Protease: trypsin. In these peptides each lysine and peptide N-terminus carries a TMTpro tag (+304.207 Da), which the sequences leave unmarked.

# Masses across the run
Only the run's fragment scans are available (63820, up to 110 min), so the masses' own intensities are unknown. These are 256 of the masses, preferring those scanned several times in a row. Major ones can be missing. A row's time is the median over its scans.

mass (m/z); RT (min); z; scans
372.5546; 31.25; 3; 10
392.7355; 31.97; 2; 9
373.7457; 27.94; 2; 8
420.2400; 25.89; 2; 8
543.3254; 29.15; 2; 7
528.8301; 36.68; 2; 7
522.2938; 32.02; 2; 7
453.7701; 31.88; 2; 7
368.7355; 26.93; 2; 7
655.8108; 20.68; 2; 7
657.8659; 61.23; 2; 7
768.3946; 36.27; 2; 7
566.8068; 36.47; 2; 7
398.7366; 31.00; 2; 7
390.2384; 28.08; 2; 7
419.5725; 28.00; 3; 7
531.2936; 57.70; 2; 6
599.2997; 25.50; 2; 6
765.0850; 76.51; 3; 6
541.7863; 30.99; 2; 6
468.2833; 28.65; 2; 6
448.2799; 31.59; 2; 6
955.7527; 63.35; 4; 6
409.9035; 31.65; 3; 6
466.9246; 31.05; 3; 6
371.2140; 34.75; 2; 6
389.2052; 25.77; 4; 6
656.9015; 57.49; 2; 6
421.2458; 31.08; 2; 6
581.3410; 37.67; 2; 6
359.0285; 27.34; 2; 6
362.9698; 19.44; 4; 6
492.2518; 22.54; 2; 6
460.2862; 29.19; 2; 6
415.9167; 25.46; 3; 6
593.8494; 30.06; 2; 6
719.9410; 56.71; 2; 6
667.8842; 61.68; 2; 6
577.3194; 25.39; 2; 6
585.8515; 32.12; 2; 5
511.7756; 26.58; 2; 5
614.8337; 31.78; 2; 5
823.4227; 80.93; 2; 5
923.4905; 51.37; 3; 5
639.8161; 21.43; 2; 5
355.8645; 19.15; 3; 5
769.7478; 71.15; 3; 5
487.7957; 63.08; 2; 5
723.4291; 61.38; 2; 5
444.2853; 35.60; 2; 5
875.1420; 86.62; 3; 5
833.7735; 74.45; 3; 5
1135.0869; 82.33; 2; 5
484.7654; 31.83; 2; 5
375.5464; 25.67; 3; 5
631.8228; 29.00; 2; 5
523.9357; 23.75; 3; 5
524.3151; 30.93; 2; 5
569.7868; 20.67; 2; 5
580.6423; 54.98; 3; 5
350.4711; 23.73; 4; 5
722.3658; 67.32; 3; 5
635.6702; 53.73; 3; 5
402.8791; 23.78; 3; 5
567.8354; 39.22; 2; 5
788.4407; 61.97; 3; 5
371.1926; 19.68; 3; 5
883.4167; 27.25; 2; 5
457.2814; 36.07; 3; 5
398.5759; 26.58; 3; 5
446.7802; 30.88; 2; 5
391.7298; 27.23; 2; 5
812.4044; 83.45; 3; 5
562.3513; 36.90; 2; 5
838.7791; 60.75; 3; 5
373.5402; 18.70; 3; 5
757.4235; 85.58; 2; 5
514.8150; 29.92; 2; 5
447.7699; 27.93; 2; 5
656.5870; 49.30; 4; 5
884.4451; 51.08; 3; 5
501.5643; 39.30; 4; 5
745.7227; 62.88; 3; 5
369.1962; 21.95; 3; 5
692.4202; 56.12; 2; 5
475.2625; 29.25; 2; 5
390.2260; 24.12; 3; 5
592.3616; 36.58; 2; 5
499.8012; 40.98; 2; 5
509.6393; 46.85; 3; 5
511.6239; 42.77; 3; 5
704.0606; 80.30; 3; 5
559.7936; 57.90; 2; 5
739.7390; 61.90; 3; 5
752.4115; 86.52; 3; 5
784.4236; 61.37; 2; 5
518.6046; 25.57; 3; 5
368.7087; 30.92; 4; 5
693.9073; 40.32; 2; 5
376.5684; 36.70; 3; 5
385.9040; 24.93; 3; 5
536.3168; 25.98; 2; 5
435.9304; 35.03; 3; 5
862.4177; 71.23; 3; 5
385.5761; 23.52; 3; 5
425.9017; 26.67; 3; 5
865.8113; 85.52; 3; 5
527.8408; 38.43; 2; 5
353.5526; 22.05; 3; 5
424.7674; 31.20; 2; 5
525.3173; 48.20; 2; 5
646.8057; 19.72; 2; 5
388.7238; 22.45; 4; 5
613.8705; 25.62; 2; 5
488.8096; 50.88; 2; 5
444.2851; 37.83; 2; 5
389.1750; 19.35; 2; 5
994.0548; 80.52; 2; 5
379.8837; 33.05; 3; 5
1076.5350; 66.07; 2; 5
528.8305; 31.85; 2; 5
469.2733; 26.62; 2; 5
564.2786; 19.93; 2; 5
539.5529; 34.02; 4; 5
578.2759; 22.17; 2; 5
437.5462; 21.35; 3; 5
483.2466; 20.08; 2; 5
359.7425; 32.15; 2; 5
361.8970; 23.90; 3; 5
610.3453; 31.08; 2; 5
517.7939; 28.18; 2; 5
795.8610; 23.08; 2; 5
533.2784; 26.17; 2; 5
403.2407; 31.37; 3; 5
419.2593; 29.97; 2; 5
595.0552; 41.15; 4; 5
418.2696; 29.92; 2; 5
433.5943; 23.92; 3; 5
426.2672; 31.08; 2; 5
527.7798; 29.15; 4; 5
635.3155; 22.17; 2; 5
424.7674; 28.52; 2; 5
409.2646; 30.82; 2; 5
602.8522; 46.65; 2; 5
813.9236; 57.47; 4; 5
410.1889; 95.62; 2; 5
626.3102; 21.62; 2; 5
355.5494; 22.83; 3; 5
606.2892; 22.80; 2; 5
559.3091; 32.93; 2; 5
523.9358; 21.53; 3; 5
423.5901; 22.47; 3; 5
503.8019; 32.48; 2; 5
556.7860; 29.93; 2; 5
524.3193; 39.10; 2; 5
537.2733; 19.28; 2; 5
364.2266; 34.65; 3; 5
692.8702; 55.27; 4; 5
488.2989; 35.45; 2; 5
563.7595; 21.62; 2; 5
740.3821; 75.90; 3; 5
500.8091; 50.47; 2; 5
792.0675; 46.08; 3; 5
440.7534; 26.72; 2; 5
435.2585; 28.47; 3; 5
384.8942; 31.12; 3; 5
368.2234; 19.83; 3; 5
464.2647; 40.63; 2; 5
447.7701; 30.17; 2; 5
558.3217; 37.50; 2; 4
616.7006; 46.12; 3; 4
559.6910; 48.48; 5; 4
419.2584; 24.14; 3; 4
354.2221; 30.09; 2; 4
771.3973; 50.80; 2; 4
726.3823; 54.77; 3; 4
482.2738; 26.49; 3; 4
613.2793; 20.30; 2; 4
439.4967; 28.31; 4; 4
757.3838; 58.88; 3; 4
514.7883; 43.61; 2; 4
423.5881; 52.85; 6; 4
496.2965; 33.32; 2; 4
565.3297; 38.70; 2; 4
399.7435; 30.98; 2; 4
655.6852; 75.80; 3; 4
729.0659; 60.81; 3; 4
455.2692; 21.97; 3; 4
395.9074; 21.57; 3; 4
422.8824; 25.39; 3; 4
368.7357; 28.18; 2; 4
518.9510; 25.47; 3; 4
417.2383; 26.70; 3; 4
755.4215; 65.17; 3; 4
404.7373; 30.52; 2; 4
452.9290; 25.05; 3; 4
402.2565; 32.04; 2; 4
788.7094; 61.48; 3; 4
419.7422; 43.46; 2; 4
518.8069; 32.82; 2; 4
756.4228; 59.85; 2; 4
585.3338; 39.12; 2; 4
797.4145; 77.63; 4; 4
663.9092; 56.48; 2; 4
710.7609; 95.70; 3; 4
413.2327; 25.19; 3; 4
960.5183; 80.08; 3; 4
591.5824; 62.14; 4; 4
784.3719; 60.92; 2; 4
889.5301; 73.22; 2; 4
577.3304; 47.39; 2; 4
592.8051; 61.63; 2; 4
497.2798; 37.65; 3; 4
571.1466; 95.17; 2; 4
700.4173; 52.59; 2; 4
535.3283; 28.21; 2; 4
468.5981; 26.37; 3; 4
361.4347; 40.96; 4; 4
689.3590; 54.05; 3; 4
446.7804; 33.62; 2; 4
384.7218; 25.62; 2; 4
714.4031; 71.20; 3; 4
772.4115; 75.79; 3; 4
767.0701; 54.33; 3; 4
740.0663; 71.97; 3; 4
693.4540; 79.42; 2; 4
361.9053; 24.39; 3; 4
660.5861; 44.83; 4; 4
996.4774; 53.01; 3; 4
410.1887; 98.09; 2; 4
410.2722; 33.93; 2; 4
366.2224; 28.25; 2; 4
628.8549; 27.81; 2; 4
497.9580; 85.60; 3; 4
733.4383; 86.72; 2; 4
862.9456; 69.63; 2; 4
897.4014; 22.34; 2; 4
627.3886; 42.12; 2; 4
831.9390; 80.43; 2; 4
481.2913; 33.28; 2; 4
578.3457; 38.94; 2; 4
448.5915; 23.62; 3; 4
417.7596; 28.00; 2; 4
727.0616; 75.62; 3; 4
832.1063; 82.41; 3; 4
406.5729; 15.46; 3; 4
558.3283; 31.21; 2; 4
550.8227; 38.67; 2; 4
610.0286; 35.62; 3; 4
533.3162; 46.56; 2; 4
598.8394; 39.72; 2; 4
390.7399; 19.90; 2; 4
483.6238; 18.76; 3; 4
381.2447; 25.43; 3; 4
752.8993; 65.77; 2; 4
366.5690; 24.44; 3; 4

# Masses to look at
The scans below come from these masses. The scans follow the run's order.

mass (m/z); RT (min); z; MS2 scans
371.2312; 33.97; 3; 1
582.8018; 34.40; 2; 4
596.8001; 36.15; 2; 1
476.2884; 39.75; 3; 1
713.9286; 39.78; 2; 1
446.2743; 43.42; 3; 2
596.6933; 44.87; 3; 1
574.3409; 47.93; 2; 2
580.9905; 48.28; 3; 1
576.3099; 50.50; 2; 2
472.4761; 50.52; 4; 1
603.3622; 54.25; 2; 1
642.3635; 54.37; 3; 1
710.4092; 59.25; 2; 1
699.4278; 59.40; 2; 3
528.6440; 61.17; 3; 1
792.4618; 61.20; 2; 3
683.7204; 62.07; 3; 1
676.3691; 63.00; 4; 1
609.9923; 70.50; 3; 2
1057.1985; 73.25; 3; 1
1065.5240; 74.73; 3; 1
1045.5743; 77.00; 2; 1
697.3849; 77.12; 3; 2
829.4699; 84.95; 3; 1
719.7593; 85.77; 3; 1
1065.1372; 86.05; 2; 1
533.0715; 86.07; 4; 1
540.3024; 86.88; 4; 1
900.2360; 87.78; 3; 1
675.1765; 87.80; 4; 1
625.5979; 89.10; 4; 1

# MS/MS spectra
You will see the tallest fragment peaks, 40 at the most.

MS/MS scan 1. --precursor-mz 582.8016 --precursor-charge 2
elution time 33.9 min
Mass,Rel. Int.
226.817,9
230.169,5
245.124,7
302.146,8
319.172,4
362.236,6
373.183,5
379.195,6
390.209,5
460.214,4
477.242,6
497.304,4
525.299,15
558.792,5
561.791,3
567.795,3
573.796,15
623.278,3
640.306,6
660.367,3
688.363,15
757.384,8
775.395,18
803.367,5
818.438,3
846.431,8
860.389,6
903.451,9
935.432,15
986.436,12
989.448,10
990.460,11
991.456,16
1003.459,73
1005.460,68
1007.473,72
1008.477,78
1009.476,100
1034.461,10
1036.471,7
Best hit: GYYSAGSR
Match confidence: 99%
Runners-up: n/a
Annotation:
245.124 → y2-NH3
302.146 → y3-NH3
319.172 → y3
362.236 → b1
373.183 → y4-NH3
390.209 → y4
460.214 → y5-NH3
477.242 → y5
497.304 → a2
525.299 → b2
573.796 → precursor-H2O++
623.278 → y6-NH3
640.306 → y6
660.367 → a3
688.363 → b3
757.384 → b4-H2O
775.395 → b4
803.367 → y7
818.438 → a5
846.431 → b5
903.451 → b6

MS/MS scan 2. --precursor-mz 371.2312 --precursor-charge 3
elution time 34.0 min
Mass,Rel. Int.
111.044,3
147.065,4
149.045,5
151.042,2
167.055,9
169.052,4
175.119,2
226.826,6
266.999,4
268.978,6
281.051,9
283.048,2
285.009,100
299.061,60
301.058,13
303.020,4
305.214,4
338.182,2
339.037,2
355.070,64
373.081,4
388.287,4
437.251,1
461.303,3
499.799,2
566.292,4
Best hit: VLSAVYR
Match confidence: 40%
Runners-up: other [60%]
Annotation:
175.119 → y1
305.214 → tag ion
338.182 → y2
437.251 → y3

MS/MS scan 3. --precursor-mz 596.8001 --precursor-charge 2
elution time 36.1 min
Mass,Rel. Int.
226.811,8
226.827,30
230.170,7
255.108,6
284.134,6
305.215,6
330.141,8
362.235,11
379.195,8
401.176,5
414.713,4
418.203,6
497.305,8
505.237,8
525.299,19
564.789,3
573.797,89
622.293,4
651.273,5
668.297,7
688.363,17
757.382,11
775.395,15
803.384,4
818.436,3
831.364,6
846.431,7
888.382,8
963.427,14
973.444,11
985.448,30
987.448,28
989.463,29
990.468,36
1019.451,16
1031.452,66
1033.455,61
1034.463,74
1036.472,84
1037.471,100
Against scan 1, the neutral mass is about 28.00 Da heavier. Recurring here: scan 1's b1, b2, b3, b4 and b5. Moved by the same mass: that scan's y4 to 418.203, y5 to 505.237, y6 to 668.297, y7 to 831.364.
Best hit: GYYSAGS[Formyl]R
Match confidence: 85%
Runners-up: other [15%]
Annotation:
305.215 → tag ion
330.141 → y3-NH3
362.235 → b1
401.176 → y4-NH3
418.203 → y4
497.305 → a2
505.237 → y5
525.299 → b2
651.273 → y6-NH3
668.297 → y6
688.363 → b3
757.382 → b4-H2O
775.395 → b4
818.436 → a5
831.364 → y7
846.431 → b5

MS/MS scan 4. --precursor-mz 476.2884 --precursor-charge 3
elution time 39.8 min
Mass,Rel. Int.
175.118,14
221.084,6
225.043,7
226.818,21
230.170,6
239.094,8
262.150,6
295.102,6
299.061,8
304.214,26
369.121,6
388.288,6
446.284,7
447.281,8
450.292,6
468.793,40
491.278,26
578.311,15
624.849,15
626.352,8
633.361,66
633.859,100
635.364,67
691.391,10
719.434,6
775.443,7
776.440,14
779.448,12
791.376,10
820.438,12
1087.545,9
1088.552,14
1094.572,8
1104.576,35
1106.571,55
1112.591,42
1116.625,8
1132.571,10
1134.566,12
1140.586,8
Best hit: ADSLEKR
Match confidence: 98%
Runners-up: n/a
Annotation:
175.118 → y1
304.214 → y2++
468.793 → y5++
491.278 → b2
578.311 → b3
691.391 → b4
719.434 → y3-NH3
820.438 → b5

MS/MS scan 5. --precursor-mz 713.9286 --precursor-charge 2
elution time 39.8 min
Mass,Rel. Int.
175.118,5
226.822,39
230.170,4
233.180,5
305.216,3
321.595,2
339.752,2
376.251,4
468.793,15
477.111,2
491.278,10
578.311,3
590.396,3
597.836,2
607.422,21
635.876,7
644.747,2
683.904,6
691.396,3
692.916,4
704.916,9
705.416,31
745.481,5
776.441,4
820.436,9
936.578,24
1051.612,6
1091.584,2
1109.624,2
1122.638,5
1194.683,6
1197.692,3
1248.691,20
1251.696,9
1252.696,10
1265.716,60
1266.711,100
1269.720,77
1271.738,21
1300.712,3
The same neutral mass as scan 4, at another charge and at about the same time. Recurring here: that scan's b2, b3, b4, b5, y1 and y5++.
Best hit: ADSLEKR
Match confidence: 99%
Runners-up: n/a
Annotation:
175.118 → y1
305.216 → tag ion
376.251 → b1
468.793 → y5++
491.278 → b2
578.311 → b3
590.396 → y2-NH3
607.422 → y2
691.396 → b4
704.916 → precursor-H2O++
705.416 → precursor-NH3++
820.436 → b5
936.578 → y5
1051.612 → y6

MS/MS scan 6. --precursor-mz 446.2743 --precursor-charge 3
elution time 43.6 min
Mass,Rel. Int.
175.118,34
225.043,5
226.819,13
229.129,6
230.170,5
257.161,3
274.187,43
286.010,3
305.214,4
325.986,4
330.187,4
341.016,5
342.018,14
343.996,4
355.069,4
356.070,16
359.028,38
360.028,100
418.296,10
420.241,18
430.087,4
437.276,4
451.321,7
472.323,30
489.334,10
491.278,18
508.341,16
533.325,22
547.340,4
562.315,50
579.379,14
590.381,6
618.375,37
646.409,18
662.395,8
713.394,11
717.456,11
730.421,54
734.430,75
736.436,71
Best hit: ADAPVAGK
Match confidence: 90%
Runners-up: n/a
Annotation:
305.214 → tag ion
451.321 → y1
491.278 → b2
508.341 → y2
562.315 → b3
579.379 → y3

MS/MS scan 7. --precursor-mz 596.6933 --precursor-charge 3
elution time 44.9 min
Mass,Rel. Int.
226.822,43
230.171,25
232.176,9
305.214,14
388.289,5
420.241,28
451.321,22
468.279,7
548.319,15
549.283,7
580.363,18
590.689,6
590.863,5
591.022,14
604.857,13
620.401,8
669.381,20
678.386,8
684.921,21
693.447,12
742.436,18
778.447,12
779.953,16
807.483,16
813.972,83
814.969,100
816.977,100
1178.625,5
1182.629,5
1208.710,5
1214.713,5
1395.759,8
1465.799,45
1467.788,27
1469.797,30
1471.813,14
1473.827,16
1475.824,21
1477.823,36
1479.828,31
Best hit: DEKNLEK
Match confidence: 99%
Runners-up: n/a
Annotation:
305.214 → tag ion
420.241 → b1
451.321 → y1
548.319 → b4++
549.283 → b2
580.363 → y2
590.689 → precursor-H2O+++
591.022 → precursor-NH3+++
604.857 → b5++
620.401 → y5++
669.381 → b6++
684.921 → y6++
693.447 → y3
807.483 → y4
1208.710 → b5

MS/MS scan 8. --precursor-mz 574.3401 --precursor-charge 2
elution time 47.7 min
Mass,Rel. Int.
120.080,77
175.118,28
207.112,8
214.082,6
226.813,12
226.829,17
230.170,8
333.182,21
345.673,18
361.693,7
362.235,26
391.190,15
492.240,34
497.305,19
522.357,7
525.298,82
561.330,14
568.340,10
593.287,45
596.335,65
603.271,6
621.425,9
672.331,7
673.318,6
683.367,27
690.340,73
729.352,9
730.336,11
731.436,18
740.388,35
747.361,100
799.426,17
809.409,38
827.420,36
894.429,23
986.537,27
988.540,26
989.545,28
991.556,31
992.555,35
Best hit: GAGALGIER
Match confidence: 60%
Runners-up: GAGAIGIER [15%]; other [25%]
Annotation (top candidate):
175.118 → y1
362.235 → b1
561.330 → b4
731.436 → b6
Looks chimeric with: GYASGSFGPTTSER (3+), giving y4 492.240, b2 525.298, y5 593.287, b3 596.335, b4 683.367, y6 690.340, b5 740.388, y7 747.361, b6 827.420, y8 894.429

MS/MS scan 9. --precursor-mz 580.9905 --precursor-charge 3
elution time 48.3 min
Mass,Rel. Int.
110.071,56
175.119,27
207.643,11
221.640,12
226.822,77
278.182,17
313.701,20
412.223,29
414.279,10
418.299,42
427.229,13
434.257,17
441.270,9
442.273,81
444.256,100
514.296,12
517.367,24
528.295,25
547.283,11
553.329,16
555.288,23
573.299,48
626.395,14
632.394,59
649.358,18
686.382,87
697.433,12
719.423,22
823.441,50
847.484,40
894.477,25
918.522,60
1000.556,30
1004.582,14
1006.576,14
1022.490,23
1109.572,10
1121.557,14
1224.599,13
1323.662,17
Best hit: IVDSQAHLEPATR
Match confidence: 99%
Runners-up: n/a
Annotation:
110.071 → Imm-H
175.119 → y1
412.223 → y7++
418.299 → b1
427.229 → y4-NH3
444.256 → y4
517.367 → b2
528.295 → b7++
555.288 → y10++
573.299 → y5
632.394 → b3
649.358 → b9++
686.382 → y6
719.423 → b4
823.441 → y7
847.484 → b5
894.477 → y8
918.522 → b6
1109.572 → y10
1224.599 → y11
1323.662 → y12

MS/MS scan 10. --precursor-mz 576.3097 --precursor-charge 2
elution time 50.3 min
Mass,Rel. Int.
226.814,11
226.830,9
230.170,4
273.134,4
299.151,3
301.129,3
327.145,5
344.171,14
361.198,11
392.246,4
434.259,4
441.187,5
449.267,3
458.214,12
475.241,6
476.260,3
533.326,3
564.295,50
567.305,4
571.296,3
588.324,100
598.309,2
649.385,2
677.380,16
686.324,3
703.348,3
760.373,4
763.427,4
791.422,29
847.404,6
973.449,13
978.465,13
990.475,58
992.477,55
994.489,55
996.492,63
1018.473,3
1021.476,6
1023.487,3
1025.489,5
Best hit: SGDLNWR
Match confidence: 99%
Runners-up: n/a
Annotation:
273.134 → internal NW-CO
301.129 → internal NW
344.171 → y2-NH3
361.198 → y2
392.246 → b1
449.267 → b2
458.214 → y3-NH3
475.241 → y3
564.295 → b3
567.305 → precursor-H2O++
571.296 → y4-NH3
588.324 → y4
649.385 → a4
677.380 → b4
686.324 → y5-NH3
703.348 → y5
760.373 → y6
763.427 → a5
791.422 → b5

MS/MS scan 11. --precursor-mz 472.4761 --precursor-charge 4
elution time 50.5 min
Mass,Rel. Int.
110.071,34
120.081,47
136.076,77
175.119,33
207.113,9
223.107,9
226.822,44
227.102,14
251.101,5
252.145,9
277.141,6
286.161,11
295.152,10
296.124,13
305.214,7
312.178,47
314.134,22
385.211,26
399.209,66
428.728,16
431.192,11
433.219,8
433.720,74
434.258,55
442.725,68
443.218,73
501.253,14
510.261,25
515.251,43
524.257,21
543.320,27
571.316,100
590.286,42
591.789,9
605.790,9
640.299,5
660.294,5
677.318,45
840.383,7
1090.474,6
Best hit: EHPESYYSFMHR
Match confidence: 99%
Runners-up: n/a
Annotation:
110.071 → Imm-H
120.081 → Imm-F
136.076 → Imm-Y
175.119 → y1
223.107 → internal SY-CO
227.102 → internal PE
251.101 → internal SY
286.161 → b2++
295.152 → y2-NH3
296.124 → internal PES-H2O
305.214 → tag ion
312.178 → y2
314.134 → internal PES
399.209 → b4++
433.720 → b5-H2O++
434.258 → b1
442.725 → b5++
443.218 → y3
515.251 → b6-H2O++
524.257 → b6++
543.320 → a2
571.316 → b2
590.286 → y4
605.790 → b7++
640.299 → b8-H2O++
660.294 → y5-NH3
677.318 → y5
840.383 → y6
1090.474 → y8

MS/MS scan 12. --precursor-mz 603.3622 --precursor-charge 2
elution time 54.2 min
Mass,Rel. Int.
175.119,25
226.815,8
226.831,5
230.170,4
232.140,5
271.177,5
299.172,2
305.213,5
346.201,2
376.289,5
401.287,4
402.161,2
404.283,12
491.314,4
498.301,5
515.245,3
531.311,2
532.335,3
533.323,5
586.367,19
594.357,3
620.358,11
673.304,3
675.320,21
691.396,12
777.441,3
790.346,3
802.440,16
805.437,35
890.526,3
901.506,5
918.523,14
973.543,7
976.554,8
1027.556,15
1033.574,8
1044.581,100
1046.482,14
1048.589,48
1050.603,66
Best hit: VSEANLIR
Match confidence: 99%
Runners-up: n/a
Annotation:
175.119 → y1
271.177 → y2-NH3
299.172 → internal ANL
305.213 → tag ion
376.289 → a1
401.287 → y3
402.161 → internal SEAN
404.283 → b1
491.314 → b2
498.301 → y4-NH3
586.367 → y5
594.357 → precursor-H2O++
620.358 → b3
691.396 → b4
777.441 → a5
802.440 → y7
805.437 → b5
890.526 → a6
918.523 → b6

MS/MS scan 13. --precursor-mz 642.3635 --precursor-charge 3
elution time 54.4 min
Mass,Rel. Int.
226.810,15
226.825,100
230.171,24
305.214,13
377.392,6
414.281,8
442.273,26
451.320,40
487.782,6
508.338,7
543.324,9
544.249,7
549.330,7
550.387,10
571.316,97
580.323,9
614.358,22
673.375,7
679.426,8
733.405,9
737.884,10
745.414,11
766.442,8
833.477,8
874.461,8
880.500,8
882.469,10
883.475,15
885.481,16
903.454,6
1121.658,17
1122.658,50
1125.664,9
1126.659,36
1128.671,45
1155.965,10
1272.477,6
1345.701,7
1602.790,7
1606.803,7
Best hit: DRVVAEANWEK
Match confidence: 98%
Runners-up: n/a
Annotation:
305.214 → tag ion
451.320 → y1
487.782 → b6++
571.316 → b8-H2O++
580.323 → b8++
737.884 → b10++
766.442 → y3

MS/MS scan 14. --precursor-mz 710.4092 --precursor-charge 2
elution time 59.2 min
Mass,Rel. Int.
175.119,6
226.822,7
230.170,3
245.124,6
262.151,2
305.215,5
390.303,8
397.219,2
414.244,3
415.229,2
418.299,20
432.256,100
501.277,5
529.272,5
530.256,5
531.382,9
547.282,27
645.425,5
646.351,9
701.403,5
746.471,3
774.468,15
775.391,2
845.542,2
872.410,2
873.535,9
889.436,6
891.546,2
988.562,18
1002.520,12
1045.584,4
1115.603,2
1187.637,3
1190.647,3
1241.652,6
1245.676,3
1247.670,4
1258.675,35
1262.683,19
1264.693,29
Best hit: IINEVN[Deamidated]GISR
Match confidence: 99%
Runners-up: n/a
Annotation:
175.119 → y1
245.124 → y2-NH3
262.151 → y2
305.215 → tag ion
390.303 → a1
414.244 → y4-H2O
415.229 → y4-NH3
418.299 → b1
432.256 → y4
529.272 → y5-H2O
530.256 → y5-NH3
531.382 → b2
547.282 → y5
645.425 → b3
646.351 → y6
701.403 → precursor-H2O++
746.471 → a4
774.468 → b4
775.391 → y7
845.542 → a5
872.410 → y8-NH3
873.535 → b5
889.436 → y8
988.562 → b6
1002.520 → y9
1045.584 → b7

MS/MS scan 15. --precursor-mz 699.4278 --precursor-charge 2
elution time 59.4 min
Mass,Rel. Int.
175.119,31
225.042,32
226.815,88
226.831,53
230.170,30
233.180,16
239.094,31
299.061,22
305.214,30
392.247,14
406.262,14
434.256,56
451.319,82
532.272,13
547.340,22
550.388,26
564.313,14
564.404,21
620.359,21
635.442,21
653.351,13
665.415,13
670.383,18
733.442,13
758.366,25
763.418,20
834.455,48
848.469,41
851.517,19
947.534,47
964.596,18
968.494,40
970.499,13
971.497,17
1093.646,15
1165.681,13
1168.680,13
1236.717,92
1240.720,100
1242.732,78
Best hit: EISEALK
Match confidence: 98%
Runners-up: n/a
Annotation:
305.214 → tag ion
406.262 → a1
434.256 → b1
451.319 → y1
547.340 → b2
564.404 → y2
635.442 → y3
763.418 → b4
834.455 → b5
851.517 → y5
947.534 → b6
964.596 → y6

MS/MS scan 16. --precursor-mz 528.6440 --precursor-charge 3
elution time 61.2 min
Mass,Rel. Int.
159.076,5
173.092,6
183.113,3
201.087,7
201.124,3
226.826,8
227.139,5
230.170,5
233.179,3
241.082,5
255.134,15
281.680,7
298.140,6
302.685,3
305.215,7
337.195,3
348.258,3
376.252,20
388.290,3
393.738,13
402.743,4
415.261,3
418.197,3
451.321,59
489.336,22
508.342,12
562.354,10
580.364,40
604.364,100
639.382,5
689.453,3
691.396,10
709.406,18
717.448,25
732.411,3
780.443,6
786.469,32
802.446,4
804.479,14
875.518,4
Best hit: ALDLSAEEK
Match confidence: 99%
Runners-up: n/a
Annotation:
159.076 → internal SA
173.092 → internal AE-CO
183.113 → internal LS-H2O
201.087 → internal AE
201.124 → internal LS
281.680 → y2-H2O++
305.215 → tag ion
348.258 → a1
376.252 → b1
451.321 → y1
489.336 → b2
562.354 → y2-H2O
580.364 → y2
604.364 → b3
689.453 → a4
691.396 → y3-H2O
709.406 → y3
717.448 → b4
780.443 → y4
786.469 → b5-H2O
804.479 → b5
875.518 → b6

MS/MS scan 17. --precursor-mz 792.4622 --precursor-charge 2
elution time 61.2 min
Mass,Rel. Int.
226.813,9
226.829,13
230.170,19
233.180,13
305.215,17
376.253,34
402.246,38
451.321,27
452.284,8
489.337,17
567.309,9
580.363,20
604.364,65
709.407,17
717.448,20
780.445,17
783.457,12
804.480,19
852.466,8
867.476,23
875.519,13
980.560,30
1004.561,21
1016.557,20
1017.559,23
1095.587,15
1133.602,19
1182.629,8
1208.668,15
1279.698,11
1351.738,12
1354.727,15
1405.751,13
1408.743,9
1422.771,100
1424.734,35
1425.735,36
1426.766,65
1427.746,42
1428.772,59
The same neutral mass as scan 16, in a different charge state and at about the same time. The peaks in common include scan 16's b3, b4, b5, b6, y1, y2, y3 and y4.
Best hit: ALDLSAEEK
Match confidence: 99%
Runners-up: n/a
Annotation:
305.215 → tag ion
376.253 → b1
451.321 → y1
489.337 → b2
580.363 → y2
604.364 → b3
709.407 → y3
717.448 → b4
780.445 → y4
783.457 → precursor-H2O++
804.480 → b5
867.476 → y5
875.519 → b6
980.560 → y6
1004.561 → b7
1095.587 → y7
1133.602 → b8
1208.668 → y8

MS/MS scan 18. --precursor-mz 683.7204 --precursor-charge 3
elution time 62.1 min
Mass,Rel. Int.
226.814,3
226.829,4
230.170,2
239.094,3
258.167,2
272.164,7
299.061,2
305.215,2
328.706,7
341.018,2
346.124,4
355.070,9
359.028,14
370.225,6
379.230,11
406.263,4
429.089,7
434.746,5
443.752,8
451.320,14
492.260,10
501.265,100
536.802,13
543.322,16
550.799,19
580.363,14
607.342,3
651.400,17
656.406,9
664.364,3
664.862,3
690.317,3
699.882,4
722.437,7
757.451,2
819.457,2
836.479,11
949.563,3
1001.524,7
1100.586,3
Best hit: THLTEDVINAAEK
Match confidence: 99%
Runners-up: n/a
Annotation:
272.164 → b2++
305.215 → tag ion
328.706 → b3++
346.124 → internal TED
370.225 → b4-H2O++
379.230 → b4++
406.263 → b1
434.746 → b5-H2O++
443.752 → b5++
451.320 → y1
492.260 → b6-H2O++
501.265 → b6++
543.322 → b2
550.799 → b7++
580.363 → y2
607.342 → b8++
651.400 → y3
656.406 → b3
664.364 → b9++
664.862 → b9++ isotope
699.882 → b10++
722.437 → y4
757.451 → b4
819.457 → y5-NH3
836.479 → y5
949.563 → y6
1001.524 → b6
1100.586 → b7

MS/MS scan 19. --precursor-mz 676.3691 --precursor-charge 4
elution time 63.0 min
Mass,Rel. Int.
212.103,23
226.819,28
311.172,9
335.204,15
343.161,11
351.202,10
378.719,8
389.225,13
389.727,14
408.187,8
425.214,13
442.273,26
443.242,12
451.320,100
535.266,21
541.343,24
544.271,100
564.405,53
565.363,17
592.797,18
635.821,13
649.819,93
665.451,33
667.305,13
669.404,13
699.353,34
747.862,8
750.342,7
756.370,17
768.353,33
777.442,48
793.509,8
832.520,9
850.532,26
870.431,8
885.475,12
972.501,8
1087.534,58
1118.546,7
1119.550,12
Best hit: HVQSESDPNVNIDIGQTIK
Match confidence: 99%
Runners-up: n/a
Annotation:
212.103 → internal PN
311.172 → internal PNV
335.204 → b3++
343.161 → internal NID
378.719 → b4++
425.214 → internal PNVN
442.273 → b1
443.242 → b5++
451.320 → y1
535.266 → b7-H2O++
541.343 → b2
544.271 → b7++
564.405 → y2
592.797 → b8++
649.819 → b9++
665.451 → y3
669.404 → b3
699.353 → b10++
747.862 → b11-NH3++
756.370 → b11++
793.509 → y4
832.520 → y5-H2O
850.532 → y5
870.431 → b13++
885.475 → b5
972.501 → b6
1087.534 → b7

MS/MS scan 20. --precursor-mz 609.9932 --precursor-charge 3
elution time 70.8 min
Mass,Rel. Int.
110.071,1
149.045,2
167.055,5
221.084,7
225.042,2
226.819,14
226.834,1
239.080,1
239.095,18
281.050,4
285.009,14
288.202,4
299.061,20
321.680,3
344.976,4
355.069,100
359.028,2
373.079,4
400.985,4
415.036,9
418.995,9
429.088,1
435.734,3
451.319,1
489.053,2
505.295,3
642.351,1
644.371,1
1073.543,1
Best hit: AEHIDWQAIGDIR
Match confidence: 90%
Runners-up: n/a
Annotation:
110.071 → Imm-H
288.202 → y2
321.680 → b3++
435.734 → b5++
505.295 → b2
642.351 → b3
644.371 → y6
1073.543 → y9

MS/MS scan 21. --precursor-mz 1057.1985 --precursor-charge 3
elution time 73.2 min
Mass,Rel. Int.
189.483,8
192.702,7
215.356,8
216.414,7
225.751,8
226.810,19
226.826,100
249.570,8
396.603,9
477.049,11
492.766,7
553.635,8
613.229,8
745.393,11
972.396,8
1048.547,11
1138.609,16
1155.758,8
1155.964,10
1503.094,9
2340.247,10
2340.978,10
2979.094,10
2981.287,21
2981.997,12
Best hit: not identified

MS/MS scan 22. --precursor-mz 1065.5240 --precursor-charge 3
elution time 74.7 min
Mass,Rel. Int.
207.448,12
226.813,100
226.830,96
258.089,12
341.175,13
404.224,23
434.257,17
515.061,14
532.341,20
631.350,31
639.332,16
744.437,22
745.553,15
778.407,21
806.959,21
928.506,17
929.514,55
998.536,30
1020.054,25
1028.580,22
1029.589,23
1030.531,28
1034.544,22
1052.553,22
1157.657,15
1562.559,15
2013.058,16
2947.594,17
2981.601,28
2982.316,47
Best hit: QVMDGGTSTLDDYYSTQVGQIGAVTQR
Match confidence: 90%
Runners-up: n/a
Annotation:
404.224 → y3
532.341 → b2
631.350 → y6
744.437 → y7
778.407 → b4
929.514 → y9
1028.580 → y10
1029.589 → y10 isotope

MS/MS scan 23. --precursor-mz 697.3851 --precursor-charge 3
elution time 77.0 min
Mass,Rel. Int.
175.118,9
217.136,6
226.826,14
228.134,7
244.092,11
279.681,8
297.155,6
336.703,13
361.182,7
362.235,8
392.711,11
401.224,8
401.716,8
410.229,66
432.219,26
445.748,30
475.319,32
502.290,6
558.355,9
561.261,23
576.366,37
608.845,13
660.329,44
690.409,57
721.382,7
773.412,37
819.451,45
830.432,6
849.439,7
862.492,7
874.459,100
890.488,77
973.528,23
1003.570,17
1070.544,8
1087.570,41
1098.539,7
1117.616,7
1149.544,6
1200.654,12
Best hit: GLTNEALNVTLVEAGER
Match confidence: 99%
Runners-up: n/a
Annotation:
175.118 → y1
228.134 → internal LN
244.092 → internal NE
361.182 → y3
362.235 → b1
432.219 → y4
475.319 → b2
558.355 → b3-H2O
561.261 → y5
576.366 → b3
660.329 → y6
690.409 → b4
773.412 → y7
819.451 → b5
862.492 → a6
874.459 → y8
890.488 → b6
973.528 → y9
1003.570 → b7
1070.544 → y10-NH3
1087.570 → y10
1117.616 → b8
1200.654 → y11

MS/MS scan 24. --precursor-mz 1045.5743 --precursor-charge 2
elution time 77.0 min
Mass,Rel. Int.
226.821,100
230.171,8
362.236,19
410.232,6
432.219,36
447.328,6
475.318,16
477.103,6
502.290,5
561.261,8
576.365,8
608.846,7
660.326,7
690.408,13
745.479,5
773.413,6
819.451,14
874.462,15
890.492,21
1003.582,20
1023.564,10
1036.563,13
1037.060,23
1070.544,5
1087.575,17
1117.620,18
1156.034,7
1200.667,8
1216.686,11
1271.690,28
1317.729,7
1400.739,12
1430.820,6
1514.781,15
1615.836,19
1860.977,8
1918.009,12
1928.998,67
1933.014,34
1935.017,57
The same neutral mass as scan 23, in a different charge state and at about the same time. Recurring here: scan 23's b8, y4, y5, y6, y7, y8, y10 and y11.
Best hit: GLTNEALNVTLVEAGER
Match confidence: 99%
Runners-up: n/a
Annotation:
362.236 → b1
432.219 → y4
447.328 → a2
475.318 → b2
561.261 → y5
576.365 → b3
660.326 → y6
690.408 → b4
773.413 → y7
819.451 → b5
874.462 → y8
890.492 → b6
1003.582 → b7
1036.563 → precursor-H2O++
1037.060 → precursor-NH3++
1070.544 → y10-NH3
1087.575 → y10
1117.620 → b8
1200.667 → y11
1216.686 → b9
1271.690 → y12
1317.729 → b10
1400.739 → y13
1430.820 → b11
1514.781 → y14
1615.836 → y15

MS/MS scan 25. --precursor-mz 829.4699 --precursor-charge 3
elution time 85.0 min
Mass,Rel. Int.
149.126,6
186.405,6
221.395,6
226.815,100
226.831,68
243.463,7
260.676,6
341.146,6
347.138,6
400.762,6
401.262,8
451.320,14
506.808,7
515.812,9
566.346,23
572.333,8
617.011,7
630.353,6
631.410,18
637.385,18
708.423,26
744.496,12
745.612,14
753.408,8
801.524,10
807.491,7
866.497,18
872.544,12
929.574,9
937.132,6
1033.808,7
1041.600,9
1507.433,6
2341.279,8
Best hit: GLGVLGAGTMGGGIAYVAADK
Match confidence: 99%
Runners-up: n/a
Annotation:
347.138 → internal GTMG
451.320 → y1
566.346 → y2
631.410 → b4
637.385 → y3
708.423 → y4
744.496 → b5
801.524 → b6
807.491 → y5
929.574 → b8
1041.600 → y7

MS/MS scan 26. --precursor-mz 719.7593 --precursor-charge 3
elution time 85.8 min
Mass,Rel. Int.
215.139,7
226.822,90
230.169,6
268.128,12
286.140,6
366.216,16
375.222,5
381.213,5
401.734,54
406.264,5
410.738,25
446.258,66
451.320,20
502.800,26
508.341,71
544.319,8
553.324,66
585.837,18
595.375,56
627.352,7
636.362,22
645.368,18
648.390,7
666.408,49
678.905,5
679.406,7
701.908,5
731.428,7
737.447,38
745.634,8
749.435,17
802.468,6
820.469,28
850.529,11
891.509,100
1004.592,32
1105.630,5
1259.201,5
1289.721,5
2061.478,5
Best hit: TT[Formyl]LTAAITTTLAASGK
Match confidence: 70%
Runners-up: TTLT[Formyl]AAITTTLAASGK [10%]; T[Formyl]TLTAAITTTLAASGK [5%]
Annotation (top candidate):
215.139 → internal LT
406.264 → b1
451.320 → y1
508.341 → y2
595.375 → y3
648.390 → b3
666.408 → y4
731.428 → b4-H2O
737.447 → y5
749.435 → b4
802.468 → b5-H2O
820.469 → b5
850.529 → y6
891.509 → b6
1004.592 → b7
1105.630 → b8
1289.721 → b10-H2O

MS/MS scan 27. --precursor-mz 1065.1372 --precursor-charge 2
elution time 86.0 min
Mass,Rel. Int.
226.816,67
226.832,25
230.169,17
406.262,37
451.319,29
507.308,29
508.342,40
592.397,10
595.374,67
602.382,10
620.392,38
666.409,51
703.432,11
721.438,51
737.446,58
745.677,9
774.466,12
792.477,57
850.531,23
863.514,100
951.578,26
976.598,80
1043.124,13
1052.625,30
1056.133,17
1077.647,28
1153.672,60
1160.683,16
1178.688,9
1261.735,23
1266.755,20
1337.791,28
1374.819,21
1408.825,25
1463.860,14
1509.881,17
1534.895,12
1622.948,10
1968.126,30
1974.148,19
Best hit: TTLTAAITTTLAASGK
Match confidence: 99%
Runners-up: n/a
Annotation:
406.262 → b1
451.319 → y1
507.308 → b2
508.342 → y2
592.397 → a3
595.374 → y3
602.382 → b3-H2O
620.392 → b3
666.409 → y4
703.432 → b4-H2O
721.438 → b4
737.446 → y5
774.466 → b5-H2O
792.477 → b5
850.531 → y6
863.514 → b6
951.578 → y7
976.598 → b7
1052.625 → y8
1056.133 → precursor-H2O++
1077.647 → b8
1153.672 → y9
1160.683 → b9-H2O
1178.688 → b9
1261.735 → b10-H2O
1266.755 → y10
1337.791 → y11
1374.819 → b11-H2O
1408.825 → y12
1463.860 → b12
1509.881 → y13
1534.895 → b13
1622.948 → y14

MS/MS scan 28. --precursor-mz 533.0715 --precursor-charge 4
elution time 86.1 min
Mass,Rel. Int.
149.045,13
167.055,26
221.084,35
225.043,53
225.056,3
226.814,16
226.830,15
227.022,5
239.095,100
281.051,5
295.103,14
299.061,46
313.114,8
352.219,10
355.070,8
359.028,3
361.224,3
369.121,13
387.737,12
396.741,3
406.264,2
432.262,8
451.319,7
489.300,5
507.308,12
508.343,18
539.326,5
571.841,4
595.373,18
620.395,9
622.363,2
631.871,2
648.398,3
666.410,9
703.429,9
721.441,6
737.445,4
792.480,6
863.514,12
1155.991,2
Same neutral mass as scan 27, in a different charge state and at about the same time. Shared peaks include scan 27's b4, b5, b6, y1, y2, y3, y4 and y5.
Best hit: TTLTAAITTTLAASGK
Match confidence: 99%
Runners-up: n/a
Annotation:
406.264 → b1
451.319 → y1
489.300 → b2-H2O
507.308 → b2
508.343 → y2
595.373 → y3
620.395 → b3
648.398 → y4-H2O
666.410 → y4
703.429 → b4-H2O
721.441 → b4
737.445 → y5
792.480 → b5
863.514 → b6

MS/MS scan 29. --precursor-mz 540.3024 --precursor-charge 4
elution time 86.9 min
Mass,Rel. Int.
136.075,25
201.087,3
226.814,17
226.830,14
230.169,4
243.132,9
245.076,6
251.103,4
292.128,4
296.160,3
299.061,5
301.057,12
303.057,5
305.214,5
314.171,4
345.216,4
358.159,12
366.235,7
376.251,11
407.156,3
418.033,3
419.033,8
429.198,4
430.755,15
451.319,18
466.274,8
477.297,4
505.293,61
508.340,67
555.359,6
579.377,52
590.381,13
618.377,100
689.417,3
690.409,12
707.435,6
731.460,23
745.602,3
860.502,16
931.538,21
Best hit: AEIIEAIEDYQAGK
Match confidence: 99%
Runners-up: n/a
Annotation:
136.075 → Imm-Y
201.087 → internal EA
243.132 → internal EI
245.076 → internal ED
292.128 → internal YQ
296.160 → internal IEA-H2O
305.214 → tag ion
314.171 → internal IEA
358.159 → internal IED
376.251 → b1
407.156 → internal DYQ
429.198 → internal AIED
451.319 → y1
477.297 → a2
505.293 → b2
508.340 → y2
579.377 → y3
590.381 → a3
618.377 → b3
690.409 → y4-NH3
707.435 → y4
731.460 → b4
860.502 → b5
931.538 → b6

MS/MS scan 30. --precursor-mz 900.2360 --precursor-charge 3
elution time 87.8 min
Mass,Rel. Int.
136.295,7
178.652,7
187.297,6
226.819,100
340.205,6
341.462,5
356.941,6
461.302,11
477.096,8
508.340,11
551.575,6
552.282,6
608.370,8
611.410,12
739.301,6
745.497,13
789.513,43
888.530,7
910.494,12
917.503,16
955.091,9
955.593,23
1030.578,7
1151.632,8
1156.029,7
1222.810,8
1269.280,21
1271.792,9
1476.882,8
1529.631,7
Best hit: GVFSSQLQLLVKPIAGK with an M+1 precursor
Match confidence: 90%
Runners-up: n/a
Annotation:
461.302 → b2
508.340 → y2
608.370 → b3
611.410 → y6++
789.513 → y5
910.494 → b6
955.091 → b12++
955.593 → b12++ isotope
1151.632 → b8
1476.882 → b11

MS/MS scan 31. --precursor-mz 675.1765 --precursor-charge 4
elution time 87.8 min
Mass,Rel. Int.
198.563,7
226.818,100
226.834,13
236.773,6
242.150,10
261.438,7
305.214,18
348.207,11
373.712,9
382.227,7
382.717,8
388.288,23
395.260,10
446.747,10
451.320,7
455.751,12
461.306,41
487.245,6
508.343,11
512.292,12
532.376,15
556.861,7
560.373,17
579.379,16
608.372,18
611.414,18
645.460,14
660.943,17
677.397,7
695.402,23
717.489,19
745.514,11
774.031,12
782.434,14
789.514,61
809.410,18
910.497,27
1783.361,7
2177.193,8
Best hit: GVFSSQLQLLVKPIAGK
Match confidence: 99%
Runners-up: n/a
Annotation:
242.150 → internal QL
305.214 → tag ion
395.260 → y5++
451.320 → y1
461.306 → b2
508.343 → y2
532.376 → internal VK
579.379 → y3
608.372 → b3
611.414 → y6++
645.460 → internal LVK
660.943 → y7++
677.397 → b4-H2O
695.402 → b4
717.489 → y8++
774.031 → y9++
782.434 → b5
789.514 → y5
910.497 → b6

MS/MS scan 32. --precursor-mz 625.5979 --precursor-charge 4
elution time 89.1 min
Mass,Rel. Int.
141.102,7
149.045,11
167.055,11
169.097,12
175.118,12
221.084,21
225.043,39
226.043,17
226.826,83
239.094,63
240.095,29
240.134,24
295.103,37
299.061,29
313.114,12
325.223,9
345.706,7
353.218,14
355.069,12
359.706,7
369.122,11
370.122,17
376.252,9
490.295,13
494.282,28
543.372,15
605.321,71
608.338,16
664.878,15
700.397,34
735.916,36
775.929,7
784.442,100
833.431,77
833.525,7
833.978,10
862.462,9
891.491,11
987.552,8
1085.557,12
Best hit: ANDIDVPAALIDSEIDVLRR
Match confidence: 99%
Runners-up: n/a
Annotation:
141.102 → internal PA-CO
169.097 → internal PA
175.118 → y1
240.134 → internal PAA
353.218 → internal PAAL
376.252 → b1
490.295 → b2
494.282 → y8++
543.372 → y4
605.321 → b3
608.338 → y10++
664.878 → y11++
700.397 → y12++
735.916 → y13++
775.929 → y14-NH3++
784.442 → y14++
833.431 → b5
833.978 → y15++
891.491 → y16++
987.552 → y8
1085.557 → y9-NH3

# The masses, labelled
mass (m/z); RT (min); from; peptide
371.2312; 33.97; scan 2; VLSAVYR (only a guess)
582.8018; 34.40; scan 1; GYYSAGSR
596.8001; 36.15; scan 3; GYYSAGS[Formyl]R
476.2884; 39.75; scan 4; ADSLEKR
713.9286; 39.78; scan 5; ADSLEKR
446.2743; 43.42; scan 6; ADAPVAGK
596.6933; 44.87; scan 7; DEKNLEK
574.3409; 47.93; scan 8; GAGALGIER (uncertain)
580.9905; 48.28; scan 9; IVDSQAHLEPATR
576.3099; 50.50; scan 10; SGDLNWR
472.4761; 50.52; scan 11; EHPESYYSFMHR
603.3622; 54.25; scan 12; VSEANLIR
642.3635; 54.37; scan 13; DRVVAEANWEK
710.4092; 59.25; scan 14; IINEVN[Deamidated]GISR
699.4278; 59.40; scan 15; EISEALK
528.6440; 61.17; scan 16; ALDLSAEEK
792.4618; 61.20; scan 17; ALDLSAEEK
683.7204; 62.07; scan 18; THLTEDVINAAEK
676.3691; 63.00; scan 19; HVQSESDPNVNIDIGQTIK
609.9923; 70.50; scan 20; AEHIDWQAIGDIR
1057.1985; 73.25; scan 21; unassigned
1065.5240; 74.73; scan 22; QVMDGGTSTLDDYYSTQVGQIGAVTQR
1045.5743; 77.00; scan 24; GLTNEALNVTLVEAGER
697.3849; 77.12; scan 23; GLTNEALNVTLVEAGER
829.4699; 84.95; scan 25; GLGVLGAGTMGGGIAYVAADK
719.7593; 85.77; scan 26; TT[Formyl]LTAAITTTLAASGK (site uncertain)
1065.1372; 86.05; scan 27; TTLTAAITTTLAASGK
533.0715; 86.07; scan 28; TTLTAAITTTLAASGK
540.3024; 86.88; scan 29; AEIIEAIEDYQAGK
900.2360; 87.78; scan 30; GVFSSQLQLLVKPIAGK with an M+1 precursor
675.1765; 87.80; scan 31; GVFSSQLQLLVKPIAGK
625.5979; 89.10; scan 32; ANDIDVPAALIDSEIDVLRR